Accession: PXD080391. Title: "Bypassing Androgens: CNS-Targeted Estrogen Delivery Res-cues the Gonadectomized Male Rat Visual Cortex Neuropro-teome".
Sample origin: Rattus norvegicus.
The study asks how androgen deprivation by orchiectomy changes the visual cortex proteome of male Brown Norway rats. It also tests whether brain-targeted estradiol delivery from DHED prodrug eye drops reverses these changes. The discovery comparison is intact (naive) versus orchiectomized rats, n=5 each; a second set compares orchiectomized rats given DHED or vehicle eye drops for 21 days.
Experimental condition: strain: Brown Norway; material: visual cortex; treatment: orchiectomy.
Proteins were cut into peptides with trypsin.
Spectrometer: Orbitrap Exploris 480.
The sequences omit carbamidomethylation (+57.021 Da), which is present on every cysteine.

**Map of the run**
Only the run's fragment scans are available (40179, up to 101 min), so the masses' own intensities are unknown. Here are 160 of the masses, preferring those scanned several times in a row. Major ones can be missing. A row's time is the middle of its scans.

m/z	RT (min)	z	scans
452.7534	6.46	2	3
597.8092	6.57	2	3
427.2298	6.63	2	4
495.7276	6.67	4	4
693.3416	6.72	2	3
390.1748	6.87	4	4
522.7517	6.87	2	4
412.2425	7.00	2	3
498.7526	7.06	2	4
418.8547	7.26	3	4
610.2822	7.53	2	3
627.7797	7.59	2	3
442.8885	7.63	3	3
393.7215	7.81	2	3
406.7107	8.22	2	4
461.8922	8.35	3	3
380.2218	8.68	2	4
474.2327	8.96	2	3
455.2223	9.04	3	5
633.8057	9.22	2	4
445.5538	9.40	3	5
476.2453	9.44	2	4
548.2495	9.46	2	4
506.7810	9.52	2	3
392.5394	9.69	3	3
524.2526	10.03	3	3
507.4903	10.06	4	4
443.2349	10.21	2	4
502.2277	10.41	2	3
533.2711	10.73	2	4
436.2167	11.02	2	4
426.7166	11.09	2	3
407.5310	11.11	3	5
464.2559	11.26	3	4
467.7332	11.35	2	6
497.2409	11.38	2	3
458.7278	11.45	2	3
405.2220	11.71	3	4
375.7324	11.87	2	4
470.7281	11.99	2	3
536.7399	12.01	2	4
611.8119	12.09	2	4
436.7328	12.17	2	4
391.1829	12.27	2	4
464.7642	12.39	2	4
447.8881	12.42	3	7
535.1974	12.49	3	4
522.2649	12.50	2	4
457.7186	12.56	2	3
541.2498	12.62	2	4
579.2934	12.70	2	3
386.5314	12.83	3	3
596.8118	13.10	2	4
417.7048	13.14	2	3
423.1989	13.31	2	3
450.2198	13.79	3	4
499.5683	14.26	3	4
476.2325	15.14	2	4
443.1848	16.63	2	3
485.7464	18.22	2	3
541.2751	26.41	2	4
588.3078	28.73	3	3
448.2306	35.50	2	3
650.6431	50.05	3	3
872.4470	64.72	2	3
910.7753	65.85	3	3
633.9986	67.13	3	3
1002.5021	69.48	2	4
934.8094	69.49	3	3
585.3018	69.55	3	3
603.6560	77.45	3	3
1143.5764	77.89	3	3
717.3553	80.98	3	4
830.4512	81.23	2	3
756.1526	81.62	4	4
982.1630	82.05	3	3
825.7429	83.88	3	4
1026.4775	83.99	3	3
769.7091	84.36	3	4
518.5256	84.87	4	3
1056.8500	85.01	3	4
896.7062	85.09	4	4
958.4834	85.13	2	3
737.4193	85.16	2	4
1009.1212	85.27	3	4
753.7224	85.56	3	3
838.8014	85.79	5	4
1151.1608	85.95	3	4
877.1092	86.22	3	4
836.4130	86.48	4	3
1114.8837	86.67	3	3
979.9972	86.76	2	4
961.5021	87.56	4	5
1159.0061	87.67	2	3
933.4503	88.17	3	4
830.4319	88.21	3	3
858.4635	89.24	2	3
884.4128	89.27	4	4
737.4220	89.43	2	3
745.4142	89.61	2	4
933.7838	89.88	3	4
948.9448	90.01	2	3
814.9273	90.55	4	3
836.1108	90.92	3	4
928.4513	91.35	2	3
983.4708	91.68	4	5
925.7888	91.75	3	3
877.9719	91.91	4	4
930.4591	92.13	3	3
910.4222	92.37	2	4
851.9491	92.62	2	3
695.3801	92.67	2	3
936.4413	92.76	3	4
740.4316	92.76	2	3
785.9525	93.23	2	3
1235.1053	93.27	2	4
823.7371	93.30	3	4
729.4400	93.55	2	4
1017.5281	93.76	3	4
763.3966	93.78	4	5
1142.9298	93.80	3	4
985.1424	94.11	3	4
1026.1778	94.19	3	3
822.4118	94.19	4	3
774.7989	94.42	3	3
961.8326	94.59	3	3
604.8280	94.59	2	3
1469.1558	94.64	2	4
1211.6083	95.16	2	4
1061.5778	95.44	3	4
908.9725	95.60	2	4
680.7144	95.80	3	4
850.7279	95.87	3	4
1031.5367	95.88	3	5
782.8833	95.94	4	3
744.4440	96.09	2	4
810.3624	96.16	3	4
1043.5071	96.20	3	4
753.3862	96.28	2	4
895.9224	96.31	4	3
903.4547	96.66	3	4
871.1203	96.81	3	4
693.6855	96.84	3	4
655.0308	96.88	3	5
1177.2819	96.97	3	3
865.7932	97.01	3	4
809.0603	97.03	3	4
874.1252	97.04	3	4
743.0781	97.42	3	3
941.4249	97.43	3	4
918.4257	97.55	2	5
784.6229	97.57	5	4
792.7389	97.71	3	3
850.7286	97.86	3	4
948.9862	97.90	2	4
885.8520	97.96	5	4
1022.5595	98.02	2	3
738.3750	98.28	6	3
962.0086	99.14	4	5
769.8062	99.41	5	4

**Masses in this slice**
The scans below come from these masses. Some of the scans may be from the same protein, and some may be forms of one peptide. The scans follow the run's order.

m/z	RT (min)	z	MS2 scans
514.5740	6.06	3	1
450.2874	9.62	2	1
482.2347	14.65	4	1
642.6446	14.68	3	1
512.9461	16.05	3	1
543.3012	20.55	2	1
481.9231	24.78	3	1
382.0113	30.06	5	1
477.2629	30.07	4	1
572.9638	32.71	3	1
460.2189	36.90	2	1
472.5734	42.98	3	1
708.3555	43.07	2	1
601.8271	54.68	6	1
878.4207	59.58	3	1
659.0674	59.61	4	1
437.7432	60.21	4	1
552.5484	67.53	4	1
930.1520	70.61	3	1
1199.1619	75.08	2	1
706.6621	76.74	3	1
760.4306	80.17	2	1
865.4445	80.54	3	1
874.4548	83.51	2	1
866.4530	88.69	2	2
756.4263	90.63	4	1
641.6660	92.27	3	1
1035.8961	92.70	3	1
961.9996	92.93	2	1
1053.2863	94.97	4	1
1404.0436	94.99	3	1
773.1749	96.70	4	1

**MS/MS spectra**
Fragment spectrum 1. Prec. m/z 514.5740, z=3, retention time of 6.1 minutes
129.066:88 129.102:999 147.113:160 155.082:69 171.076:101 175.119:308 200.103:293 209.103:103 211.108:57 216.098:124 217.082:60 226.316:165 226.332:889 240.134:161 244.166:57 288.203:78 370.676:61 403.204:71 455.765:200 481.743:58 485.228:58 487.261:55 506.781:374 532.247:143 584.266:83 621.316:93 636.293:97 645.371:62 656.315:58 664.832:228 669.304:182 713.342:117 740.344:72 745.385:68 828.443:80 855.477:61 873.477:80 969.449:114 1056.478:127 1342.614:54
Ions assigned:
| m/z | ion |
|---|---|
| 175.119 | y1 |
| 200.103 | b2 |
| 370.676 | y6^2+ |
| 403.204 | y3 |
| 485.228 | y8^2+ |
| 532.247 | y4 |
| 584.266 | y10-NH3^2+ |
| 636.293 | y11^2+ |
| 669.304 | y5 |
| 740.344 | y6 |
| 969.449 | y8 |
| 1056.478 | y9 |
| 1342.614 | y12 |
Peptide candidates:
* AQASQSTQAHENNR, 99%
From: Coronin-7 (Coro7, O35828)

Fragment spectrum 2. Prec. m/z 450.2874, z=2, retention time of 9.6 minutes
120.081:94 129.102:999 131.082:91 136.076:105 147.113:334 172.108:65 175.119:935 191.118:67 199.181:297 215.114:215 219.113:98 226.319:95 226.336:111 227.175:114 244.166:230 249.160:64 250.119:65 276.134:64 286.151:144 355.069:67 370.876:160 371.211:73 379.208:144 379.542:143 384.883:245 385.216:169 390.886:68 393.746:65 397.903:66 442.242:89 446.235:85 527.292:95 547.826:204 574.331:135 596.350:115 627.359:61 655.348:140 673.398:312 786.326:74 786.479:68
Ions assigned:
| m/z | ion |
|---|---|
| 129.102 | y1-H2O |
| 147.113 | y1 |
| 199.181 | a2 |
| 227.175 | b2 |
| 393.746 | y7^2+ |
| 446.235 | y4 |
| 574.331 | y5 |
| 673.398 | y6 |
| 786.479 | y7 |
Peptide candidates:
* IIVKNNAK, 99%
From: cAMP-dependent protein kinase type II-beta regulatory subunit (Prkar2b, P12369) (or a close relative)

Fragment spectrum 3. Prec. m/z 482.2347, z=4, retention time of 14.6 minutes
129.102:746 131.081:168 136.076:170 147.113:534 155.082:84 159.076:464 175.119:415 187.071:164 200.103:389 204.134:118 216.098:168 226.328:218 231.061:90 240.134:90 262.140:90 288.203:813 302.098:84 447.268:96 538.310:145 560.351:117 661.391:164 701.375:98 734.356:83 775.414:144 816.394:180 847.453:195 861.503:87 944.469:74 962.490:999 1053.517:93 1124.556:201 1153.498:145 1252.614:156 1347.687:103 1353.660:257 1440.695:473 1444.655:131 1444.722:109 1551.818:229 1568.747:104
Against scan 1, this peptide measures about 384.21 Da heavier. Shared peaks include that scan's b2 and y1. Shifted by that mass: that scan's y5 to 1053.517 (y8 here), y6 to 1124.556 (y9 here), y8 to 1353.660 (y11 here), y9 to 1440.695 (y12 here).
Ions assigned:
| m/z | ion |
|---|---|
| 175.119 | y1 |
| 200.103 | b2 |
| 288.203 | y2 |
| 1053.517 | y8 |
| 1124.556 | y9 |
| 1252.614 | y10 |
| 1353.660 | y11 |
| 1440.695 | y12 |
| 1568.747 | y13 |
Peptide candidates:
* AQASQSTQAHENNRDIR, 99%
From: Coronin-7 (Coro7, O35828)

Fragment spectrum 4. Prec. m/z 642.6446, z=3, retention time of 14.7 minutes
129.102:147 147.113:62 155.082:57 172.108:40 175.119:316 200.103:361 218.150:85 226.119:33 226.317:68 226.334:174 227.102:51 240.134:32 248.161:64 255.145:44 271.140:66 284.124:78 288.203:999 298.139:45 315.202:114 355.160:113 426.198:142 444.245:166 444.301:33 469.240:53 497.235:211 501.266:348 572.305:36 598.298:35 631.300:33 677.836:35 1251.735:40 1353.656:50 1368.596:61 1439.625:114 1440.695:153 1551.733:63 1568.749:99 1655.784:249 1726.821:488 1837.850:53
The same neutral mass as scan 3, in a different charge state and at about the same time. Shared peaks include scan 3's b2, y1, y2, y11, y12 and y13.
Ions assigned:
| m/z | ion |
|---|---|
| 172.108 | a2 |
| 175.119 | y1 |
| 200.103 | b2 |
| 271.140 | b3 |
| 288.203 | y2 |
| 1353.656 | y11 |
| 1440.695 | y12 |
| 1551.733 | y13-NH3 |
| 1568.749 | y13 |
| 1655.784 | y14 |
| 1726.821 | y15 |
| 1837.850 | y16-NH3 |
Peptide candidates:
* AQASQSTQAHENNRDIR, 90%
From: Coronin-7 (Coro7, O35828)

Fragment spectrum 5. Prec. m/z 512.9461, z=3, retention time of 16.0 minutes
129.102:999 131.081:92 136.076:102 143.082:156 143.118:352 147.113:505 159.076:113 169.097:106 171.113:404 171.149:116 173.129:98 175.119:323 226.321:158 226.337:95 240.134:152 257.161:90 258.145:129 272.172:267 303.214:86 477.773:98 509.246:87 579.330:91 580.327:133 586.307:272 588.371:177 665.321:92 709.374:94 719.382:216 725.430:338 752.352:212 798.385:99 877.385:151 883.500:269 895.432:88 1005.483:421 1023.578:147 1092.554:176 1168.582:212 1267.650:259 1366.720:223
Ions assigned:
| m/z | ion |
|---|---|
| 129.102 | y1-H2O |
| 143.118 | a2 |
| 147.113 | y1 |
| 171.113 | b2 |
| 257.161 | y2-H2O |
| 258.145 | y2-NH3 |
| 719.382 | y13^2+ |
| 1168.582 | y10 |
| 1267.650 | y11 |
| 1366.720 | y12 |
Peptide candidates:
* VAVVSQNRAEHAQK, 90%
From: Acetyl-CoA acetyltransferase, cytosolic (Acat2, Q5XI22)
Likely interfering peptide: AASAHAIGTVK/2 at m/z 513.29, with b2 143.082, b6 509.246, y6 588.371, y7 725.430, y9 883.500

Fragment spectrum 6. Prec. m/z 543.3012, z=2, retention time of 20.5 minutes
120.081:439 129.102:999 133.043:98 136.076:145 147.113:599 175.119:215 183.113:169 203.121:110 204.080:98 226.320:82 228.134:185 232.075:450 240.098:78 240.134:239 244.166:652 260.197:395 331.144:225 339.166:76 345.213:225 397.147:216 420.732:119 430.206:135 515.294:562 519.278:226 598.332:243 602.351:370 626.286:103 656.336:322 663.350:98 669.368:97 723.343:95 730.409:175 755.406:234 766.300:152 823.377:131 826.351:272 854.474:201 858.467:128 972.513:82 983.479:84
Ions assigned:
| m/z | ion |
|---|---|
| 129.102 | y1-H2O |
| 147.113 | y1 |
| 228.134 | b2 |
| 244.166 | y2 |
| 339.166 | b3-NH3 |
| 345.213 | y3 |
| 420.732 | y8-H2O^2+ |
| 602.351 | y6 |
| 730.409 | y7 |
| 858.467 | y8 |
| 972.513 | y9 |
Peptide candidates:
* LNQQGTVTPK, 99%
From: a variant or close relative of SEC14-like protein 2 (Sec14l2, Q99MS0)

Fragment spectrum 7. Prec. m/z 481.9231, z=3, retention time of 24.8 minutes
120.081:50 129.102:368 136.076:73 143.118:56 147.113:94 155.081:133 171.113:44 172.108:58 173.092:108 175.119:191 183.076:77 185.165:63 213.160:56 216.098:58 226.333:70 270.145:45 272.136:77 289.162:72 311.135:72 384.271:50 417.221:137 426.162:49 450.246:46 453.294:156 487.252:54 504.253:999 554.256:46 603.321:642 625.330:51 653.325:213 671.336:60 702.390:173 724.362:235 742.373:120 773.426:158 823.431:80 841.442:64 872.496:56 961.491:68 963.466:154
Ions assigned:
| m/z | ion |
|---|---|
| 143.118 | internal VA-CO |
| 171.113 | internal VA |
| 173.092 | a2 |
| 175.119 | y1 |
| 183.076 | b2-H2O |
| 216.098 | internal SQ |
| 272.136 | y2-NH3 |
| 289.162 | y2 |
| 311.135 | b3-H2O |
| 417.221 | y3 |
| 426.162 | b4-H2O |
| 504.253 | y4 |
| 554.256 | b5-H2O |
| 603.321 | y5 |
| 653.325 | b6-H2O |
| 671.336 | b6 |
| 702.390 | y6 |
| 724.362 | b7-H2O |
| 742.373 | b7 |
| 773.426 | y7 |
| 823.431 | b8-H2O |
| 841.442 | b8 |
| 872.496 | y8 |
Peptide candidates:
* EAQDKVAVVSQNR, 99%
From: Acetyl-CoA acetyltransferase, cytosolic (Acat2, Q5XI22)

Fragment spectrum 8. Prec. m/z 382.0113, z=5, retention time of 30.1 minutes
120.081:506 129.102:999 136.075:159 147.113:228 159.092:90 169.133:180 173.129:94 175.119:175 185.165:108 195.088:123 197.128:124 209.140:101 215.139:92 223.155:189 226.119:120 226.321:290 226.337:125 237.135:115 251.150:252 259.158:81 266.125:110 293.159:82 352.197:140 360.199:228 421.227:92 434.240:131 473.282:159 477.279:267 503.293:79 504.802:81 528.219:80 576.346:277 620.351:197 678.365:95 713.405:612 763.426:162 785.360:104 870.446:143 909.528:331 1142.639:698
Ions assigned:
| m/z | ion |
|---|---|
| 120.081 | imm. F |
| 129.102 | y1-H2O |
| 147.113 | y1 |
| 266.125 | b3 |
| 477.279 | y4 |
| 504.802 | y9^2+ |
| 528.219 | b5 |
| 576.346 | y5 |
| 713.405 | y6 |
| 785.360 | b7 |
| 909.528 | y8 |
Peptide candidates:
* AGHFDKEIVPVHVSSRK, 99%
From: Acetyl-CoA acetyltransferase, cytosolic (Acat2, Q5XI22)

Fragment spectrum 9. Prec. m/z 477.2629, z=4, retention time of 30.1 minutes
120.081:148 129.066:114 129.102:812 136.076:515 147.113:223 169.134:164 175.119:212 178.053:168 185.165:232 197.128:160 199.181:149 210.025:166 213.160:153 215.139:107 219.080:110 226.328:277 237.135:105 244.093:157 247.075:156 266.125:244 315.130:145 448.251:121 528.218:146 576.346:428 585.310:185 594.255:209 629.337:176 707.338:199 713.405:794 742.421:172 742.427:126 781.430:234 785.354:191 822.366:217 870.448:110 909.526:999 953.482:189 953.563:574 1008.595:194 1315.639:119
Same neutral mass as scan 8, at another charge and at about the same time. Recurring here: that scan's b3, b5, b7, y1, y5, y6 and y8.
Ions assigned:
| m/z | ion |
|---|---|
| 120.081 | imm. F |
| 129.066 | b2 |
| 129.102 | y1-H2O |
| 147.113 | y1 |
| 266.125 | b3 |
| 528.218 | b5 |
| 576.346 | y5 |
| 713.405 | y6 |
| 785.354 | b7 |
| 909.526 | y8 |
| 1008.595 | y9 |
Peptide candidates:
* AGHFDKEIVPVHVSSRK, 99%
From: Acetyl-CoA acetyltransferase, cytosolic (Acat2, Q5XI22)

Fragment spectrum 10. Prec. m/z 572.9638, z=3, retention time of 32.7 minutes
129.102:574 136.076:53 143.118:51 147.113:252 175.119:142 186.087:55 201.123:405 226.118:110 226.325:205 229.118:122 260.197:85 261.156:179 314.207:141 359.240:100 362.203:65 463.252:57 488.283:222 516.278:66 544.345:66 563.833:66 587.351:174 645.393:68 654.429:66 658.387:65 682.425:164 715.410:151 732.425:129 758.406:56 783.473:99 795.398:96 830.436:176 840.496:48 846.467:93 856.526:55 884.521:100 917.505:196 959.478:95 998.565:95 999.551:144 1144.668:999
Ions assigned:
| m/z | ion |
|---|---|
| 175.119 | y1 |
| 359.240 | y3 |
| 488.283 | y4 |
| 516.278 | b5 |
| 587.351 | y5 |
| 658.387 | y6 |
| 715.410 | y7 |
| 758.406 | b7 |
| 830.436 | y8 |
| 959.478 | y9 |
Peptide candidates:
* KGKSDIEEN(+0.98)GAVEIAR, 99%
From: cAMP-dependent protein kinase type II-beta regulatory subunit (Prkar2b, P12369)

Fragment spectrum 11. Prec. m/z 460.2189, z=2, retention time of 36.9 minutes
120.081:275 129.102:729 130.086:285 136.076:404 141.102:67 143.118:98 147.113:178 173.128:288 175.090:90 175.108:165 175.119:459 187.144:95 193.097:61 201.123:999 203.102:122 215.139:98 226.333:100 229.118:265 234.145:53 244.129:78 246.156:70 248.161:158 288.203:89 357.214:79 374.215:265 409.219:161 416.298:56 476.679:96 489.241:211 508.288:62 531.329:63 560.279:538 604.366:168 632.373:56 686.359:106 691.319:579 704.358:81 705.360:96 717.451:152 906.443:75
Ions assigned:
| m/z | ion |
|---|---|
| 175.119 | y1 |
| 201.123 | a2 |
| 229.118 | b2 |
| 374.215 | y3 |
| 489.241 | y4 |
| 560.279 | y5 |
| 691.319 | y6 |
Peptide candidates:
* DLMADAQR, 99%
From: Arylsulfatase A (Arsa, F7FF93)

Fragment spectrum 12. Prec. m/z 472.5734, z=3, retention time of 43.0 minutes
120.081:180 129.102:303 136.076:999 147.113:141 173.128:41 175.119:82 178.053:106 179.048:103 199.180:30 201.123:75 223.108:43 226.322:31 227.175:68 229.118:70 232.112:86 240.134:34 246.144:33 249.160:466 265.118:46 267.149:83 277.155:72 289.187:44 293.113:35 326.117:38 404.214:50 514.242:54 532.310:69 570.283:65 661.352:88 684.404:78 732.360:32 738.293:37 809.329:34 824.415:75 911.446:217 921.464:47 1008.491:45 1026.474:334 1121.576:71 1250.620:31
Ions assigned:
| m/z | ion |
|---|---|
| 129.102 | y1-H2O |
| 136.076 | imm. Y |
| 147.113 | y1 |
| 201.123 | y2-NH3 |
| 229.118 | internal ID |
| 249.160 | a2 |
| 265.118 | internal YE-CO |
| 277.155 | b2 |
| 289.187 | y3 |
| 293.113 | internal YE |
| 404.214 | y4 |
| 532.310 | y5 |
| 570.283 | y10^2+ |
| 661.352 | y6 |
| 824.415 | y7 |
| 911.446 | y8 |
| 1026.474 | y9 |
Peptide candidates:
* LYIDSYEKDAAK, 99%
From: Phosphoglucomutase-1 (Pgm1, P38652)

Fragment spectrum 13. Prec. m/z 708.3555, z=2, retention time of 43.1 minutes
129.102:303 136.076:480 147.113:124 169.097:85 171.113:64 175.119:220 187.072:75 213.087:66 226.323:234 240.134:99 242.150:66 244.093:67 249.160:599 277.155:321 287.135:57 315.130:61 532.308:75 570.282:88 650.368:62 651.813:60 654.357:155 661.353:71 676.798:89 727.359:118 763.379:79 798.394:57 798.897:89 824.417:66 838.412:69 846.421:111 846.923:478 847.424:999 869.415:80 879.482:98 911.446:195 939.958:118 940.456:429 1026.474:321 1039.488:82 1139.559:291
Same neutral mass as scan 12, in a different charge state and at about the same time. Shared peaks include that scan's b2, y1, y5, y6, y7, y8, y9 and y10^2+.
Ions assigned:
| m/z | ion |
|---|---|
| 129.102 | y1-H2O |
| 136.076 | imm. Y |
| 147.113 | y1 |
| 249.160 | a2 |
| 277.155 | b2 |
| 532.308 | y5 |
| 570.282 | y10^2+ |
| 651.813 | y11^2+ |
| 661.353 | y6 |
| 824.417 | y7 |
| 911.446 | y8 |
| 1026.474 | y9 |
| 1139.559 | y10 |
Peptide candidates:
* LYIDSYEKDAAK, 99%
From: Phosphoglucomutase-1 (Pgm1, P38652)

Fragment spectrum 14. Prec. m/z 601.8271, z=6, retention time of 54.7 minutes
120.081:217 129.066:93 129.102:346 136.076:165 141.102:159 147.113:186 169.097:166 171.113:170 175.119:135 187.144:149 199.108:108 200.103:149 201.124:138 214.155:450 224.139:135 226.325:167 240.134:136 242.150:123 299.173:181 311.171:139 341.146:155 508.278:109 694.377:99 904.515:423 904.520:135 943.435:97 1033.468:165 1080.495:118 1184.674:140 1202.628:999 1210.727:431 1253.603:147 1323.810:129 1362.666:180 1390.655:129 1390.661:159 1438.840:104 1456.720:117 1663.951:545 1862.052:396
Ions assigned:
| m/z | ion |
|---|---|
| 129.102 | y1-H2O |
| 147.113 | y1 |
| 214.155 | a2 |
| 224.139 | b2-H2O |
| 240.134 | internal PAA |
| 242.150 | b2 |
| 311.171 | internal PAAA |
| 341.146 | internal PQD |
| 1210.727 | y11 |
| 1323.810 | y12 |
| 1438.840 | y13 |
| 1663.951 | y15 |
| 1862.052 | y17 |
Peptide candidates:
* QLPAAAPDKTEVTGDHIPTPQDLPQRKPSLVASK, 60%
From: cAMP-regulated phosphoprotein 19 (Arpp19, Q712U5), if the peptide is right

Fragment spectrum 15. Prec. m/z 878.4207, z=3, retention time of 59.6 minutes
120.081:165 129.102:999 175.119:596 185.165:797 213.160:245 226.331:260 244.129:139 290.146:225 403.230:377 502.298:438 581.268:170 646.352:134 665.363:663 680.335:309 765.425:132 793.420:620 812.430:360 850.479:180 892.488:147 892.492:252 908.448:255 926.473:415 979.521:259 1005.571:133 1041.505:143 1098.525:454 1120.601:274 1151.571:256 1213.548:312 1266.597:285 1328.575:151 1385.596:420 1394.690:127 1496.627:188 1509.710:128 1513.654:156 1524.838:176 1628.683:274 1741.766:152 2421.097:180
Ions assigned:
| m/z | ion |
|---|---|
| 120.081 | imm. F |
| 175.119 | y1 |
| 185.165 | a2 |
| 213.160 | b2 |
| 290.146 | y2 |
| 403.230 | y3 |
| 502.298 | y4 |
| 665.363 | y5 |
| 765.425 | a7 |
| 793.420 | b7 |
| 812.430 | y6 |
| 892.488 | b8 |
| 926.473 | y7 |
| 1005.571 | b9 |
| 1041.505 | y8 |
| 1098.525 | y9 |
| 1120.601 | b10 |
| 1213.548 | y10 |
| 1328.575 | y11 |
| 1385.596 | y12 |
| 1496.627 | y13-NH3 |
| 1513.654 | y13 |
| 1628.683 | y14 |
| 1741.766 | y15 |
| 2421.097 | y21 |
Peptide candidates:
* LVKEGEHVIDQGDDGDNFYVIDR, 99%
From: cAMP-dependent protein kinase type II-beta regulatory subunit (Prkar2b, P12369)

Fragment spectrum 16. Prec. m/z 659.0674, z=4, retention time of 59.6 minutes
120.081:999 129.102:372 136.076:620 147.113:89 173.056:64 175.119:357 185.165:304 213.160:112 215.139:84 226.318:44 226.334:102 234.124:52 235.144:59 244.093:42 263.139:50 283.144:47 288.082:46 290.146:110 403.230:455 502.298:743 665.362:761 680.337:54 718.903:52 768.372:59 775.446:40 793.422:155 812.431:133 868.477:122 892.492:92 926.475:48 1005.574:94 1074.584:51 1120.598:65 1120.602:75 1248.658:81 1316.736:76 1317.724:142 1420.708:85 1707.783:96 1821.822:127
The same neutral mass as scan 15, in a different charge state and at about the same time. Recurring here: scan 15's b10, y1, y2, y3, y4, y5, y6 and y7.
Ions assigned:
| m/z | ion |
|---|---|
| 120.081 | imm. F |
| 136.076 | imm. Y |
| 173.056 | internal GD |
| 175.119 | y1 |
| 185.165 | a2 |
| 213.160 | b2 |
| 235.144 | internal YV-CO |
| 244.093 | internal DQ |
| 263.139 | internal YV |
| 288.082 | internal GDD |
| 290.146 | y2 |
| 403.230 | y3 |
| 502.298 | y4 |
| 665.362 | y5 |
| 768.372 | b14^2+ |
| 793.422 | b7 |
| 812.431 | y6 |
| 892.492 | b8 |
| 926.475 | y7 |
| 1005.574 | b9 |
| 1120.598 | b10 |
| 1248.658 | b11 |
| 1420.708 | b13 |
| 1707.783 | b16 |
| 1821.822 | b17 |
Peptide candidates:
* LVKEGEHVIDQGDDGDNFYVIDR, 99%
From: cAMP-dependent protein kinase type II-beta regulatory subunit (Prkar2b, P12369)

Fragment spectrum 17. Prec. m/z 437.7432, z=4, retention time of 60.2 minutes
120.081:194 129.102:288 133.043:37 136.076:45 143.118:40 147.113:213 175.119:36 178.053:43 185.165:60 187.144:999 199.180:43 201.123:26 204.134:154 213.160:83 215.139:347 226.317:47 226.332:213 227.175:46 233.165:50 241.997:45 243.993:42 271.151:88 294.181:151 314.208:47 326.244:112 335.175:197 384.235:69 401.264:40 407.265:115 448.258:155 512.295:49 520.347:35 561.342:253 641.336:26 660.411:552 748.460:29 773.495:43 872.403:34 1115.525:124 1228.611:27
Ions assigned:
| m/z | ion |
|---|---|
| 120.081 | imm. F |
| 129.102 | y1-H2O |
| 133.043 | imm. C(cam) |
| 147.113 | y1 |
| 204.134 | y3^2+ |
| 271.151 | b2 |
| 294.181 | y2 |
| 384.235 | b3 |
| 407.265 | y3 |
| 512.295 | b4 |
| 520.347 | y4 |
| 641.336 | b5 |
| 748.460 | y6 |
| 872.403 | b7 |
| 1115.525 | b9 |
| 1228.611 | b10 |
Peptide candidates:
* NRLQEACKDILLFK, 99%
From: cAMP-dependent protein kinase type II-beta regulatory subunit (Prkar2b, P12369)
Likely interfering peptide: TLVLLMGK/2 at m/z 437.78, with b2 215.139, b3 314.208, y3 335.175, y4 448.258, y5 561.342, y6 660.411, y7 773.495

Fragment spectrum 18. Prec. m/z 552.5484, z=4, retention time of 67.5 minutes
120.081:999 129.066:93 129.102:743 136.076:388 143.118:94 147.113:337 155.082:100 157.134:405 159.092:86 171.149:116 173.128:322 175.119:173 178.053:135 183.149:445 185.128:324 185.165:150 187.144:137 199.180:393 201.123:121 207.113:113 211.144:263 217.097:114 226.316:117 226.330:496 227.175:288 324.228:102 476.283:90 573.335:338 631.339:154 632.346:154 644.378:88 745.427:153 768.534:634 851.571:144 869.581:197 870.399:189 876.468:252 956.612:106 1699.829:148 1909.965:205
Ions assigned:
| m/z | ion |
|---|---|
| 120.081 | imm. F |
| 129.102 | y1-H2O |
| 136.076 | imm. Y |
| 147.113 | y1 |
| 157.134 | a2 |
| 159.092 | imm. W |
| 185.128 | b2 |
| 324.228 | internal LLP |
| 870.399 | y7 |
| 1699.829 | y13 |
| 1909.965 | y15 |
Peptide candidates:
* ALLPILQWHKHPNDYFSK, 90%
From: [Pyruvate dehydrogenase [acetyl-transferring]]-phosphatase 1, mitochondrial (Pdp1, O88483)

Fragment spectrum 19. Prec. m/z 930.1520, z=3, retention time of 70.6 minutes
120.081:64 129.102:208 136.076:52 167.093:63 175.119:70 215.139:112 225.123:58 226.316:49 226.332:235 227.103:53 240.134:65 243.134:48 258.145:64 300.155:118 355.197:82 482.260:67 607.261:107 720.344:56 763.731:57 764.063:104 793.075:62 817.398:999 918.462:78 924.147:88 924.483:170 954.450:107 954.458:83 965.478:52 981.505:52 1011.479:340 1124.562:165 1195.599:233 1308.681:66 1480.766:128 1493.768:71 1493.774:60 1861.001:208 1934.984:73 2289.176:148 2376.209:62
Ions assigned:
| m/z | ion |
|---|---|
| 175.119 | y1 |
| 215.139 | a2 |
| 225.123 | b2-H2O |
| 227.103 | internal PE |
| 240.134 | internal EK-H2O |
| 243.134 | b2 |
| 258.145 | internal EK |
| 300.155 | b3 |
| 355.197 | internal PEK |
| 482.260 | b5-H2O |
| 607.261 | y6 |
| 720.344 | y7 |
| 817.398 | y8 |
| 918.462 | y19^2+ |
| 924.147 | p-H2O^3+ |
| 924.483 | p-NH3^3+ |
| 954.458 | y9 |
| 1011.479 | y10 |
| 1124.562 | y11 |
| 1195.599 | y12 |
| 1308.681 | y13 |
| 1480.766 | b15 |
| 1493.768 | y16 |
| 1934.984 | y20 |
| 2289.176 | y23 |
| 2376.209 | y24 |
Peptide candidates:
* ELGLSPEKVNIDGGAIALGHPLGASGCR, 99%
From: Acetyl-CoA acetyltransferase, cytosolic (Acat2, Q5XI22)

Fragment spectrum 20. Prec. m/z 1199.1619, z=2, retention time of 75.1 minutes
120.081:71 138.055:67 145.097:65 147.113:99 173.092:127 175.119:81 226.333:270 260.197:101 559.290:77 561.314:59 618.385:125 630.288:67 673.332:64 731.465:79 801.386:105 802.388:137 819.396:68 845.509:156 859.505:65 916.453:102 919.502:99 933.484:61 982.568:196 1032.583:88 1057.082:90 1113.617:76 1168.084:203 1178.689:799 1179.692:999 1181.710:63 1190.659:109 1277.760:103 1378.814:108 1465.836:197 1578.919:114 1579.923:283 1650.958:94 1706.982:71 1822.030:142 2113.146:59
Ions assigned:
| m/z | ion |
|---|---|
| 120.081 | imm. F |
| 145.097 | a2 |
| 147.113 | y1 |
| 173.092 | b2 |
| 260.197 | y2 |
| 559.290 | b6-H2O |
| 561.314 | internal PVHNL |
| 618.385 | y6 |
| 673.332 | b7-H2O |
| 731.465 | y7 |
| 801.386 | b9-H2O |
| 819.396 | b9 |
| 845.509 | y8 |
| 982.568 | y9 |
| 1178.689 | y11 |
| 1179.692 | y11 iso1 |
| 1277.760 | y12 |
| 1378.814 | y13 |
| 1465.836 | y14 |
| 1578.919 | y15 |
| 1706.982 | y17 |
Peptide candidates:
* TAIGSFNGALSTVPVHNLGTTVIK, 99%
From: Acetyl-CoA acetyltransferase, cytosolic (Acat2, Q5XI22)

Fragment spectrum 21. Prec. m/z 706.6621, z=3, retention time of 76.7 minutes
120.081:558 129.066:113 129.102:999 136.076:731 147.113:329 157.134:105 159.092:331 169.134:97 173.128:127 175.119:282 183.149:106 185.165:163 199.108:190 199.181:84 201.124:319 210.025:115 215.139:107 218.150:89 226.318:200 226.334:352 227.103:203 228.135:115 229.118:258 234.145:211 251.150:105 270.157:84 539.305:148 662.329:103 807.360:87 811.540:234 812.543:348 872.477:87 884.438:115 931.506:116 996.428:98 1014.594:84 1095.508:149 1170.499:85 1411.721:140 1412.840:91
Ions assigned:
| m/z | ion |
|---|---|
| 129.102 | y1-H2O |
| 147.113 | y1 |
| 201.124 | a2 |
| 229.118 | b2 |
| 234.145 | y2 |
| 996.428 | y8 |
| 1095.508 | y9 |
Peptide candidates:
* LDTAEDQHLVEMEEMLSK, 90%
From: CAP-Gly domain-containing linker protein 1 (Clip1, Q9JK25)

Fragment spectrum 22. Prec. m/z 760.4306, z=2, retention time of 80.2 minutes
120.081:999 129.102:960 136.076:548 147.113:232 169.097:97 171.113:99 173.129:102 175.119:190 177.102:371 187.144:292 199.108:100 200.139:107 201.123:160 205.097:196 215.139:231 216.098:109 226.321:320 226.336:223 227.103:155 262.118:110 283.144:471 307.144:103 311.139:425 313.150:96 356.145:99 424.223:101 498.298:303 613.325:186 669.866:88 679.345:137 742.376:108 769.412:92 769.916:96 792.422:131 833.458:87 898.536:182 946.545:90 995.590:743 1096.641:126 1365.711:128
Ions assigned:
| m/z | ion |
|---|---|
| 120.081 | imm. F |
| 129.102 | y1-H2O |
| 136.076 | imm. Y |
| 147.113 | y1 |
| 171.113 | internal TP-CO |
| 173.129 | internal SI-CO |
| 187.144 | internal LT-CO |
| 199.108 | internal TP |
| 201.123 | internal SI |
| 215.139 | internal LT |
| 283.144 | a2 |
| 311.139 | b2 |
| 424.223 | b3 |
| 498.298 | y9^2+ |
| 898.536 | y8 |
| 995.590 | y9 |
| 1096.641 | y10 |
Peptide candidates:
* FYLTPPQVNSILK, 90%
From: [Pyruvate dehydrogenase [acetyl-transferring]]-phosphatase 1, mitochondrial (Pdp1, O88483)

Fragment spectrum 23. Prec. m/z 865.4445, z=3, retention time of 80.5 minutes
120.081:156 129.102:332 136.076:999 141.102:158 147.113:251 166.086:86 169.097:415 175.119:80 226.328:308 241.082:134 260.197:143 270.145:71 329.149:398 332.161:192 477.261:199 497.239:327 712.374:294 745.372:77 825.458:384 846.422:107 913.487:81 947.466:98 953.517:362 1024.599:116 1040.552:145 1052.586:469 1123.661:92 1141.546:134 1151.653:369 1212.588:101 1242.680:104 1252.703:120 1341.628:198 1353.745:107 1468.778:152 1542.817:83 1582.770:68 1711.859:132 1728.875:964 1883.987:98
Ions assigned: no ion series assigned
Peptide candidates: no peptide assigned

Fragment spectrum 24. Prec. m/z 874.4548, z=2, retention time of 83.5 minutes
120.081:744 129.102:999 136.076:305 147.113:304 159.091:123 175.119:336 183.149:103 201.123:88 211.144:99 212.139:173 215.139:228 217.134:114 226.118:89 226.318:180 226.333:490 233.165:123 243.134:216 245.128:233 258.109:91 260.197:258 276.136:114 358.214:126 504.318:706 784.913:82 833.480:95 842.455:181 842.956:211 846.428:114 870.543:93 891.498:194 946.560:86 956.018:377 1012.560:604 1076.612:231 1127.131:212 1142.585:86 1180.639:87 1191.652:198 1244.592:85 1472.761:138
Ions assigned:
| m/z | ion |
|---|---|
| 120.081 | imm. F |
| 129.102 | y1-H2O |
| 136.076 | imm. Y |
| 147.113 | y1 |
| 212.139 | b2-CH4SO |
| 260.197 | y2 |
| 276.136 | b2 |
| 358.214 | internal LPF |
| 504.318 | y4 |
| 833.480 | y7 |
| 842.455 | p-CH4SO^2+ |
| 842.956 | p-CH4SO^2+ iso1 |
| 946.560 | y8 |
| 1076.612 | y9-NH3 |
| 1180.639 | y10 |
| 1244.592 | b10 |
| 1472.761 | y12 |
Peptide candidates:
* KM(+15.99)YESFIESLPFLK, 99%
From: cAMP-dependent protein kinase type II-beta regulatory subunit (Prkar2b, P12369)

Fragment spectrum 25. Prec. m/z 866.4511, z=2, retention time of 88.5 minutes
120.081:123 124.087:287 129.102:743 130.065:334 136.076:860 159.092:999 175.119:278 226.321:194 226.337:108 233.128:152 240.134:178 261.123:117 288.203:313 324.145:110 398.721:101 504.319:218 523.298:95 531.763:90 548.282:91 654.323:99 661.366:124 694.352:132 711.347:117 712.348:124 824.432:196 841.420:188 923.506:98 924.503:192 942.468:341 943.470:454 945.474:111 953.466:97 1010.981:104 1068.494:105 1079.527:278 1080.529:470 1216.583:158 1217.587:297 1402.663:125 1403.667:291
Ions assigned:
| m/z | ion |
|---|---|
| 120.081 | imm. F |
| 129.102 | y1-H2O |
| 136.076 | imm. Y |
| 504.319 | y4 |
| 654.323 | b11-H2O^2+ |
Peptide candidates:
* KMYESFIESLPFLK, 60%
From: cAMP-dependent protein kinase type II-beta regulatory subunit (Prkar2b, P12369), if the peptide is right

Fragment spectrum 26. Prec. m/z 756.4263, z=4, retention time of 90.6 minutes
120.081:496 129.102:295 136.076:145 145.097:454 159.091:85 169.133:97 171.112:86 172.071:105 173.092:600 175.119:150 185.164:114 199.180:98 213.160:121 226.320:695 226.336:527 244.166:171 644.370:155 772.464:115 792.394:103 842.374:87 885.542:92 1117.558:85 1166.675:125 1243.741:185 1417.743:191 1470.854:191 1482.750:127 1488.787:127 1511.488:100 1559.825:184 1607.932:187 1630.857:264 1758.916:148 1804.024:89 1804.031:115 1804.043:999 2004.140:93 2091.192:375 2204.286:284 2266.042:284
Compared with scan 20, the neutral mass is about 625.37 Da heavier. The peaks in common include that scan's b2. Moved by the same mass: scan 20's y1 to 772.464 (y6 here), y6 to 1243.741 (y11 here), y8 to 1470.854 (y13 here), y9 to 1607.932 (y14 here), y11 to 1804.043 (y16 here).
Ions assigned:
| m/z | ion |
|---|---|
| 120.081 | imm. F |
| 145.097 | a2 |
| 171.112 | internal IG |
| 172.071 | internal NG |
| 173.092 | b2 |
| 175.119 | y1 |
| 185.164 | internal VI-CO |
| 213.160 | internal VI |
| 644.370 | y5 |
| 772.464 | y6 |
| 885.542 | y7 |
| 1166.675 | y22^2+ |
| 1243.741 | y11 |
| 1470.854 | y13 |
| 1607.932 | y14 |
| 1804.043 | y16 |
| 2004.140 | y18 |
| 2091.192 | y19 |
| 2204.286 | y20 |
Peptide candidates:
* TAIGSFNGALSTVPVHNLGTTVIKEVLQR, 90%
From: Acetyl-CoA acetyltransferase, cytosolic (Acat2, Q5XI22)

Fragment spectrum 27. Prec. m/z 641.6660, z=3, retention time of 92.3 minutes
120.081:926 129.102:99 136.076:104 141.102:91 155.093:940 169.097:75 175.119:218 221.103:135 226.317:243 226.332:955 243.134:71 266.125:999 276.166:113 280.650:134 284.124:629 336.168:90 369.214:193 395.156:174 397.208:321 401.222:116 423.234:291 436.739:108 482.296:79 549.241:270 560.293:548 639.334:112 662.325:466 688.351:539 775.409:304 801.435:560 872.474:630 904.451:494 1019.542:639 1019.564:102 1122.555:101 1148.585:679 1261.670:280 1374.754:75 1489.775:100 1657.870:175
Ions assigned:
| m/z | ion |
|---|---|
| 120.081 | imm. F |
| 141.102 | internal PA-CO |
| 169.097 | internal PA |
| 175.119 | y1 |
| 243.134 | internal LE |
| 266.125 | b2 |
| 276.166 | y2 |
| 280.650 | y4^2+ |
| 284.124 | internal PAD |
| 336.168 | y5-NH3^2+ |
| 397.208 | internal PADL |
| 401.222 | y6^2+ |
| 423.234 | y3 |
| 436.739 | y7^2+ |
| 549.241 | b5 |
| 560.293 | y4 |
| 639.334 | internal PADLLE |
| 662.325 | b6 |
| 688.351 | y5 |
| 775.409 | b7 |
| 801.435 | y6 |
| 872.474 | y7 |
| 904.451 | b8 |
| 1019.542 | y8 |
| 1122.555 | b10 |
| 1148.585 | y9 |
| 1261.670 | y10 |
| 1374.754 | y11 |
| 1489.775 | y12 |
| 1657.870 | y14 |
Peptide candidates:
* HQPADLLEFALQHFTR, 99%
From: cAMP-dependent protein kinase type II-beta regulatory subunit (Prkar2b, P12369)

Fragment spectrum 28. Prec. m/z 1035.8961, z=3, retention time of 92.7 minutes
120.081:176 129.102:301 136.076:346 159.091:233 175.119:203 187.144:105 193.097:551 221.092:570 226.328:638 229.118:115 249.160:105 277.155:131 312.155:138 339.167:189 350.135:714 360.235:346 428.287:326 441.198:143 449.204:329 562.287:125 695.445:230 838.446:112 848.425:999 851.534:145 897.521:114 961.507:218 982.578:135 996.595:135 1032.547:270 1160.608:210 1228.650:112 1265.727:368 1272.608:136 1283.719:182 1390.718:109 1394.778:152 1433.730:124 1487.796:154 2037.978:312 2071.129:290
Ions assigned:
| m/z | ion |
|---|---|
| 129.102 | y1-H2O |
| 159.091 | imm. W |
| 428.287 | y4 |
| 695.445 | y7 |
| 851.534 | y9 |
| 897.521 | b8 |
| 982.578 | y10 |
| 996.595 | b9 |
| 1265.727 | y13 |
| 1394.778 | y14 |
Peptide candidates:
* M(+15.99)LKPLAQVVSWSQAGVEPSVMGVGPIPAIK, 90%
From: Acetyl-CoA acetyltransferase, cytosolic (Acat2, Q5XI22)

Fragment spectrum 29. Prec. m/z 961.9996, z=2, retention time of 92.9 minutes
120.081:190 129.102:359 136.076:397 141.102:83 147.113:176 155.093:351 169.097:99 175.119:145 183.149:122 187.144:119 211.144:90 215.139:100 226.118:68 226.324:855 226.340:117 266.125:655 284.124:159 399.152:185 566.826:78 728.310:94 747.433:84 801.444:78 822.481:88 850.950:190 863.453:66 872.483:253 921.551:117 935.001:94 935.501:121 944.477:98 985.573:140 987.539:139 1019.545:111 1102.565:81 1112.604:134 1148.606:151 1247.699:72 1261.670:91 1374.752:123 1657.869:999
Same neutral mass as scan 27, in a different charge state. Recurring here: scan 27's b2, y1, y6, y7, y8, y10, y11 and y14.
Ions assigned:
| m/z | ion |
|---|---|
| 120.081 | imm. F |
| 175.119 | y1 |
| 266.125 | b2 |
| 284.124 | internal PAD |
| 801.444 | y6 |
| 872.483 | y7 |
| 1019.545 | y8 |
| 1261.670 | y10 |
| 1374.752 | y11 |
| 1657.869 | y14 |
Peptide candidates:
* HQPADLLEFALQHFTR, 99%
From: cAMP-dependent protein kinase type II-beta regulatory subunit (Prkar2b, P12369)

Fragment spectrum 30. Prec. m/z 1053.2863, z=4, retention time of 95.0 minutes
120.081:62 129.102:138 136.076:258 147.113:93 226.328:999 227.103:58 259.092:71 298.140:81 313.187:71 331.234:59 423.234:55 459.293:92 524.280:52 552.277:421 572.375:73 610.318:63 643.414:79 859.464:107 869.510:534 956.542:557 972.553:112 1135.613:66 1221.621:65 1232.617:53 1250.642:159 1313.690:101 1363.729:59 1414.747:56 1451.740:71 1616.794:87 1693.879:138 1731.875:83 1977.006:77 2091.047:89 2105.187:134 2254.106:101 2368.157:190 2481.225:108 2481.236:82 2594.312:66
Ions assigned:
| m/z | ion |
|---|---|
| 129.102 | y1-H2O |
| 136.076 | imm. Y |
| 147.113 | y1 |
| 227.103 | internal EP |
| 259.092 | internal EE |
| 298.140 | internal PEA |
| 313.187 | internal ALQ |
| 331.234 | y3 |
| 423.234 | b4 |
| 459.293 | y4 |
| 524.280 | a5 |
| 552.277 | b5 |
| 572.375 | y5 |
| 610.318 | internal PEALQA |
| 643.414 | y6 |
| 859.464 | b8 |
| 869.510 | y8 |
| 956.542 | y9 |
| 972.553 | b9 |
| 1135.613 | b10 |
| 1250.642 | b11 |
| 1313.690 | y12 |
| 1363.729 | b12 |
| 1414.747 | y13 |
| 1616.794 | y15 |
| 1693.879 | b15 |
| 1977.006 | b18 |
| 2091.047 | b19 |
| 2254.106 | b20 |
| 2368.157 | b21 |
| 2481.225 | b22 |
| 2594.312 | b23 |
Peptide candidates:
* LTAHEPPLLYDLSKDPGENYNLLDSTEEVSPEALQALK, 99%
From: Arylsulfatase A (Arsa, F7FF93)

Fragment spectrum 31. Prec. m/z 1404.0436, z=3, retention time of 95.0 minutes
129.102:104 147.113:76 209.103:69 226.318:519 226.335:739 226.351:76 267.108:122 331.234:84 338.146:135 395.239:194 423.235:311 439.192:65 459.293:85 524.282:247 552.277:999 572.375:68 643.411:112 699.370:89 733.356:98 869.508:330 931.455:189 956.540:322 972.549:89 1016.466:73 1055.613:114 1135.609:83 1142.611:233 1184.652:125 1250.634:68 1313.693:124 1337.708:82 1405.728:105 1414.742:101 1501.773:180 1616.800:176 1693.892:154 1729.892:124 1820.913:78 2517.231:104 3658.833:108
The same neutral mass as scan 30, at another charge and at about the same time. Recurring here: that scan's y4, y5, y6, y8, y9, y12, y13 and y15.
Ions assigned:
| m/z | ion |
|---|---|
| 129.102 | y1-H2O |
| 147.113 | y1 |
| 209.103 | internal AH |
| 267.108 | internal HE |
| 331.234 | y3 |
| 338.146 | internal AHE |
| 395.239 | a4 |
| 423.235 | b4 |
| 439.192 | internal TAHE |
| 459.293 | y4 |
| 524.282 | a5 |
| 552.277 | b5 |
| 572.375 | y5 |
| 643.411 | y6 |
| 699.370 | internal PPLLYD |
| 869.508 | y8 |
| 956.540 | y9 |
| 972.549 | b9 |
| 1055.613 | y10 |
| 1135.609 | b10 |
| 1184.652 | y11 |
| 1250.634 | b11 |
| 1313.693 | y12 |
| 1414.742 | y13 |
| 1501.773 | y14 |
| 1616.800 | y15 |
| 1693.892 | b15 |
| 1729.892 | y16 |
| 1820.913 | y33-H2O^2+ |
| 2517.231 | y23 |
| 3658.833 | y33 |
Peptide candidates:
* LTAHEPPLLYDLSKDPGENYNLLDSTEEVSPEALQALK, 99%
From: Arylsulfatase A (Arsa, F7FF93)

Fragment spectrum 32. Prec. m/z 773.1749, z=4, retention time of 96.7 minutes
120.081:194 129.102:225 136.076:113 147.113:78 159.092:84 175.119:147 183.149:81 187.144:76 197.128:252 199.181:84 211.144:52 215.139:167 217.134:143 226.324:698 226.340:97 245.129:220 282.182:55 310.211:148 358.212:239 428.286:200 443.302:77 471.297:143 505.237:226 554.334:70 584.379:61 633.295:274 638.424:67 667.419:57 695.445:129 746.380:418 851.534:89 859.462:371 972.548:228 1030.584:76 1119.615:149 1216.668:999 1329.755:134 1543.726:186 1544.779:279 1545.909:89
Relative to scan 28, the neutral mass is about 16.00 Da lighter. Shared peaks include scan 28's y4, y7 and y9.
Ions assigned:
| m/z | ion |
|---|---|
| 129.102 | y1-H2O |
| 147.113 | y1 |
| 159.092 | imm. W |
| 217.134 | a2 |
| 245.129 | b2 |
| 428.286 | y4 |
| 638.424 | y6 |
| 695.445 | y7 |
| 851.534 | y9 |
Peptide candidates:
* MLKPLAQVVSWSQAGVEPSVMGVGPIPAIK, 60%
From: Acetyl-CoA acetyltransferase, cytosolic (Acat2, Q5XI22), if the peptide is right

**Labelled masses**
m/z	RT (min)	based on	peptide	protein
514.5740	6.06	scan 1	AQASQSTQAHENNR	Coro7
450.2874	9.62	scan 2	IIVKNNAK	Prkar2b (or a close relative)
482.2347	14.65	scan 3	AQASQSTQAHENNRDIR	Coro7
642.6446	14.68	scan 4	AQASQSTQAHENNRDIR	Coro7
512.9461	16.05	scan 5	VAVVSQNRAEHAQK	Acat2
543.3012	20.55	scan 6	LNQQGTVTPK	a variant or close relative of Sec14l2
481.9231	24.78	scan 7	EAQDKVAVVSQNR	Acat2
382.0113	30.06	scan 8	AGHFDKEIVPVHVSSRK	Acat2
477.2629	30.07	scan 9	AGHFDKEIVPVHVSSRK	Acat2
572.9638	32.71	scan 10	KGKSDIEEN(+0.98)GAVEIAR	Prkar2b
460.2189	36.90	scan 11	DLMADAQR	Arsa
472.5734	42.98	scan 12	LYIDSYEKDAAK	Pgm1
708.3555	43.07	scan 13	LYIDSYEKDAAK	Pgm1
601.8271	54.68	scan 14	QLPAAAPDKTEVTGDHIPTPQDLPQRKPSLVASK (uncertain)	Arpp19, if the peptide is right
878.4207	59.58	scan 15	LVKEGEHVIDQGDDGDNFYVIDR	Prkar2b
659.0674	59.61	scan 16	LVKEGEHVIDQGDDGDNFYVIDR	Prkar2b
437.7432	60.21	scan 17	NRLQEACKDILLFK	Prkar2b
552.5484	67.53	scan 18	ALLPILQWHKHPNDYFSK	Pdp1
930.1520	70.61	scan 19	ELGLSPEKVNIDGGAIALGHPLGASGCR	Acat2
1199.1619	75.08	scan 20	TAIGSFNGALSTVPVHNLGTTVIK	Acat2
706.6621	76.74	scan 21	LDTAEDQHLVEMEEMLSK	Clip1
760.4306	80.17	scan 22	FYLTPPQVNSILK	Pdp1
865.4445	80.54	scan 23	unknown	-
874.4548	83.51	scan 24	KM(+15.99)YESFIESLPFLK	Prkar2b
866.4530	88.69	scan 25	KMYESFIESLPFLK (uncertain)	Prkar2b, if the peptide is right
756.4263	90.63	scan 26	TAIGSFNGALSTVPVHNLGTTVIKEVLQR	Acat2
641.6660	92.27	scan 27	HQPADLLEFALQHFTR	Prkar2b
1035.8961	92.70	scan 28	M(+15.99)LKPLAQVVSWSQAGVEPSVMGVGPIPAIK	Acat2
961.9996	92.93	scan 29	HQPADLLEFALQHFTR	Prkar2b
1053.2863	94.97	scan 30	LTAHEPPLLYDLSKDPGENYNLLDSTEEVSPEALQALK	Arsa
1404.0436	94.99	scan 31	LTAHEPPLLYDLSKDPGENYNLLDSTEEVSPEALQALK	Arsa
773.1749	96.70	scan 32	MLKPLAQVVSWSQAGVEPSVMGVGPIPAIK (uncertain)	Acat2, if the peptide is right

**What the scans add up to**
- Scans 1, 3 and 4: 2 peptides of Coronin-7 (Coro7, O35828). These scans cover residues 201-217 of its 922 residues.
- Scans 2, 10, 15, 16, 17, 24, 27 and 29: 6 peptides of cAMP-dependent protein kinase type II-beta regulatory subunit (Prkar2b, P12369). These scans cover residues 23-38, 141-154, 172-194, 253-260, 263-276 and 326-341 of its 416 residues. 1 of the peptides could also come from a close relative. Scan 25 may belong here too.
- Scans 5, 7, 8, 9, 19, 20, 26 and 28: 7 peptides of Acetyl-CoA acetyltransferase, cytosolic (Acat2, Q5XI22). These scans cover residues 16-44, 176-211, 273-302 and 334-361 of its 397 residues. Scan 32 may belong here too.
- Scans 11, 30 and 31: 2 peptides of Arylsulfatase A (Arsa, F7FF93). These scans cover residues 207-214 and 420-457 of its 507 residues.
- Scans 18 and 22: 2 peptides of [Pyruvate dehydrogenase [acetyl-transferring]]-phosphatase 1, mitochondrial (Pdp1, O88483). These scans cover residues 78-90 and 185-202 of its 538 residues.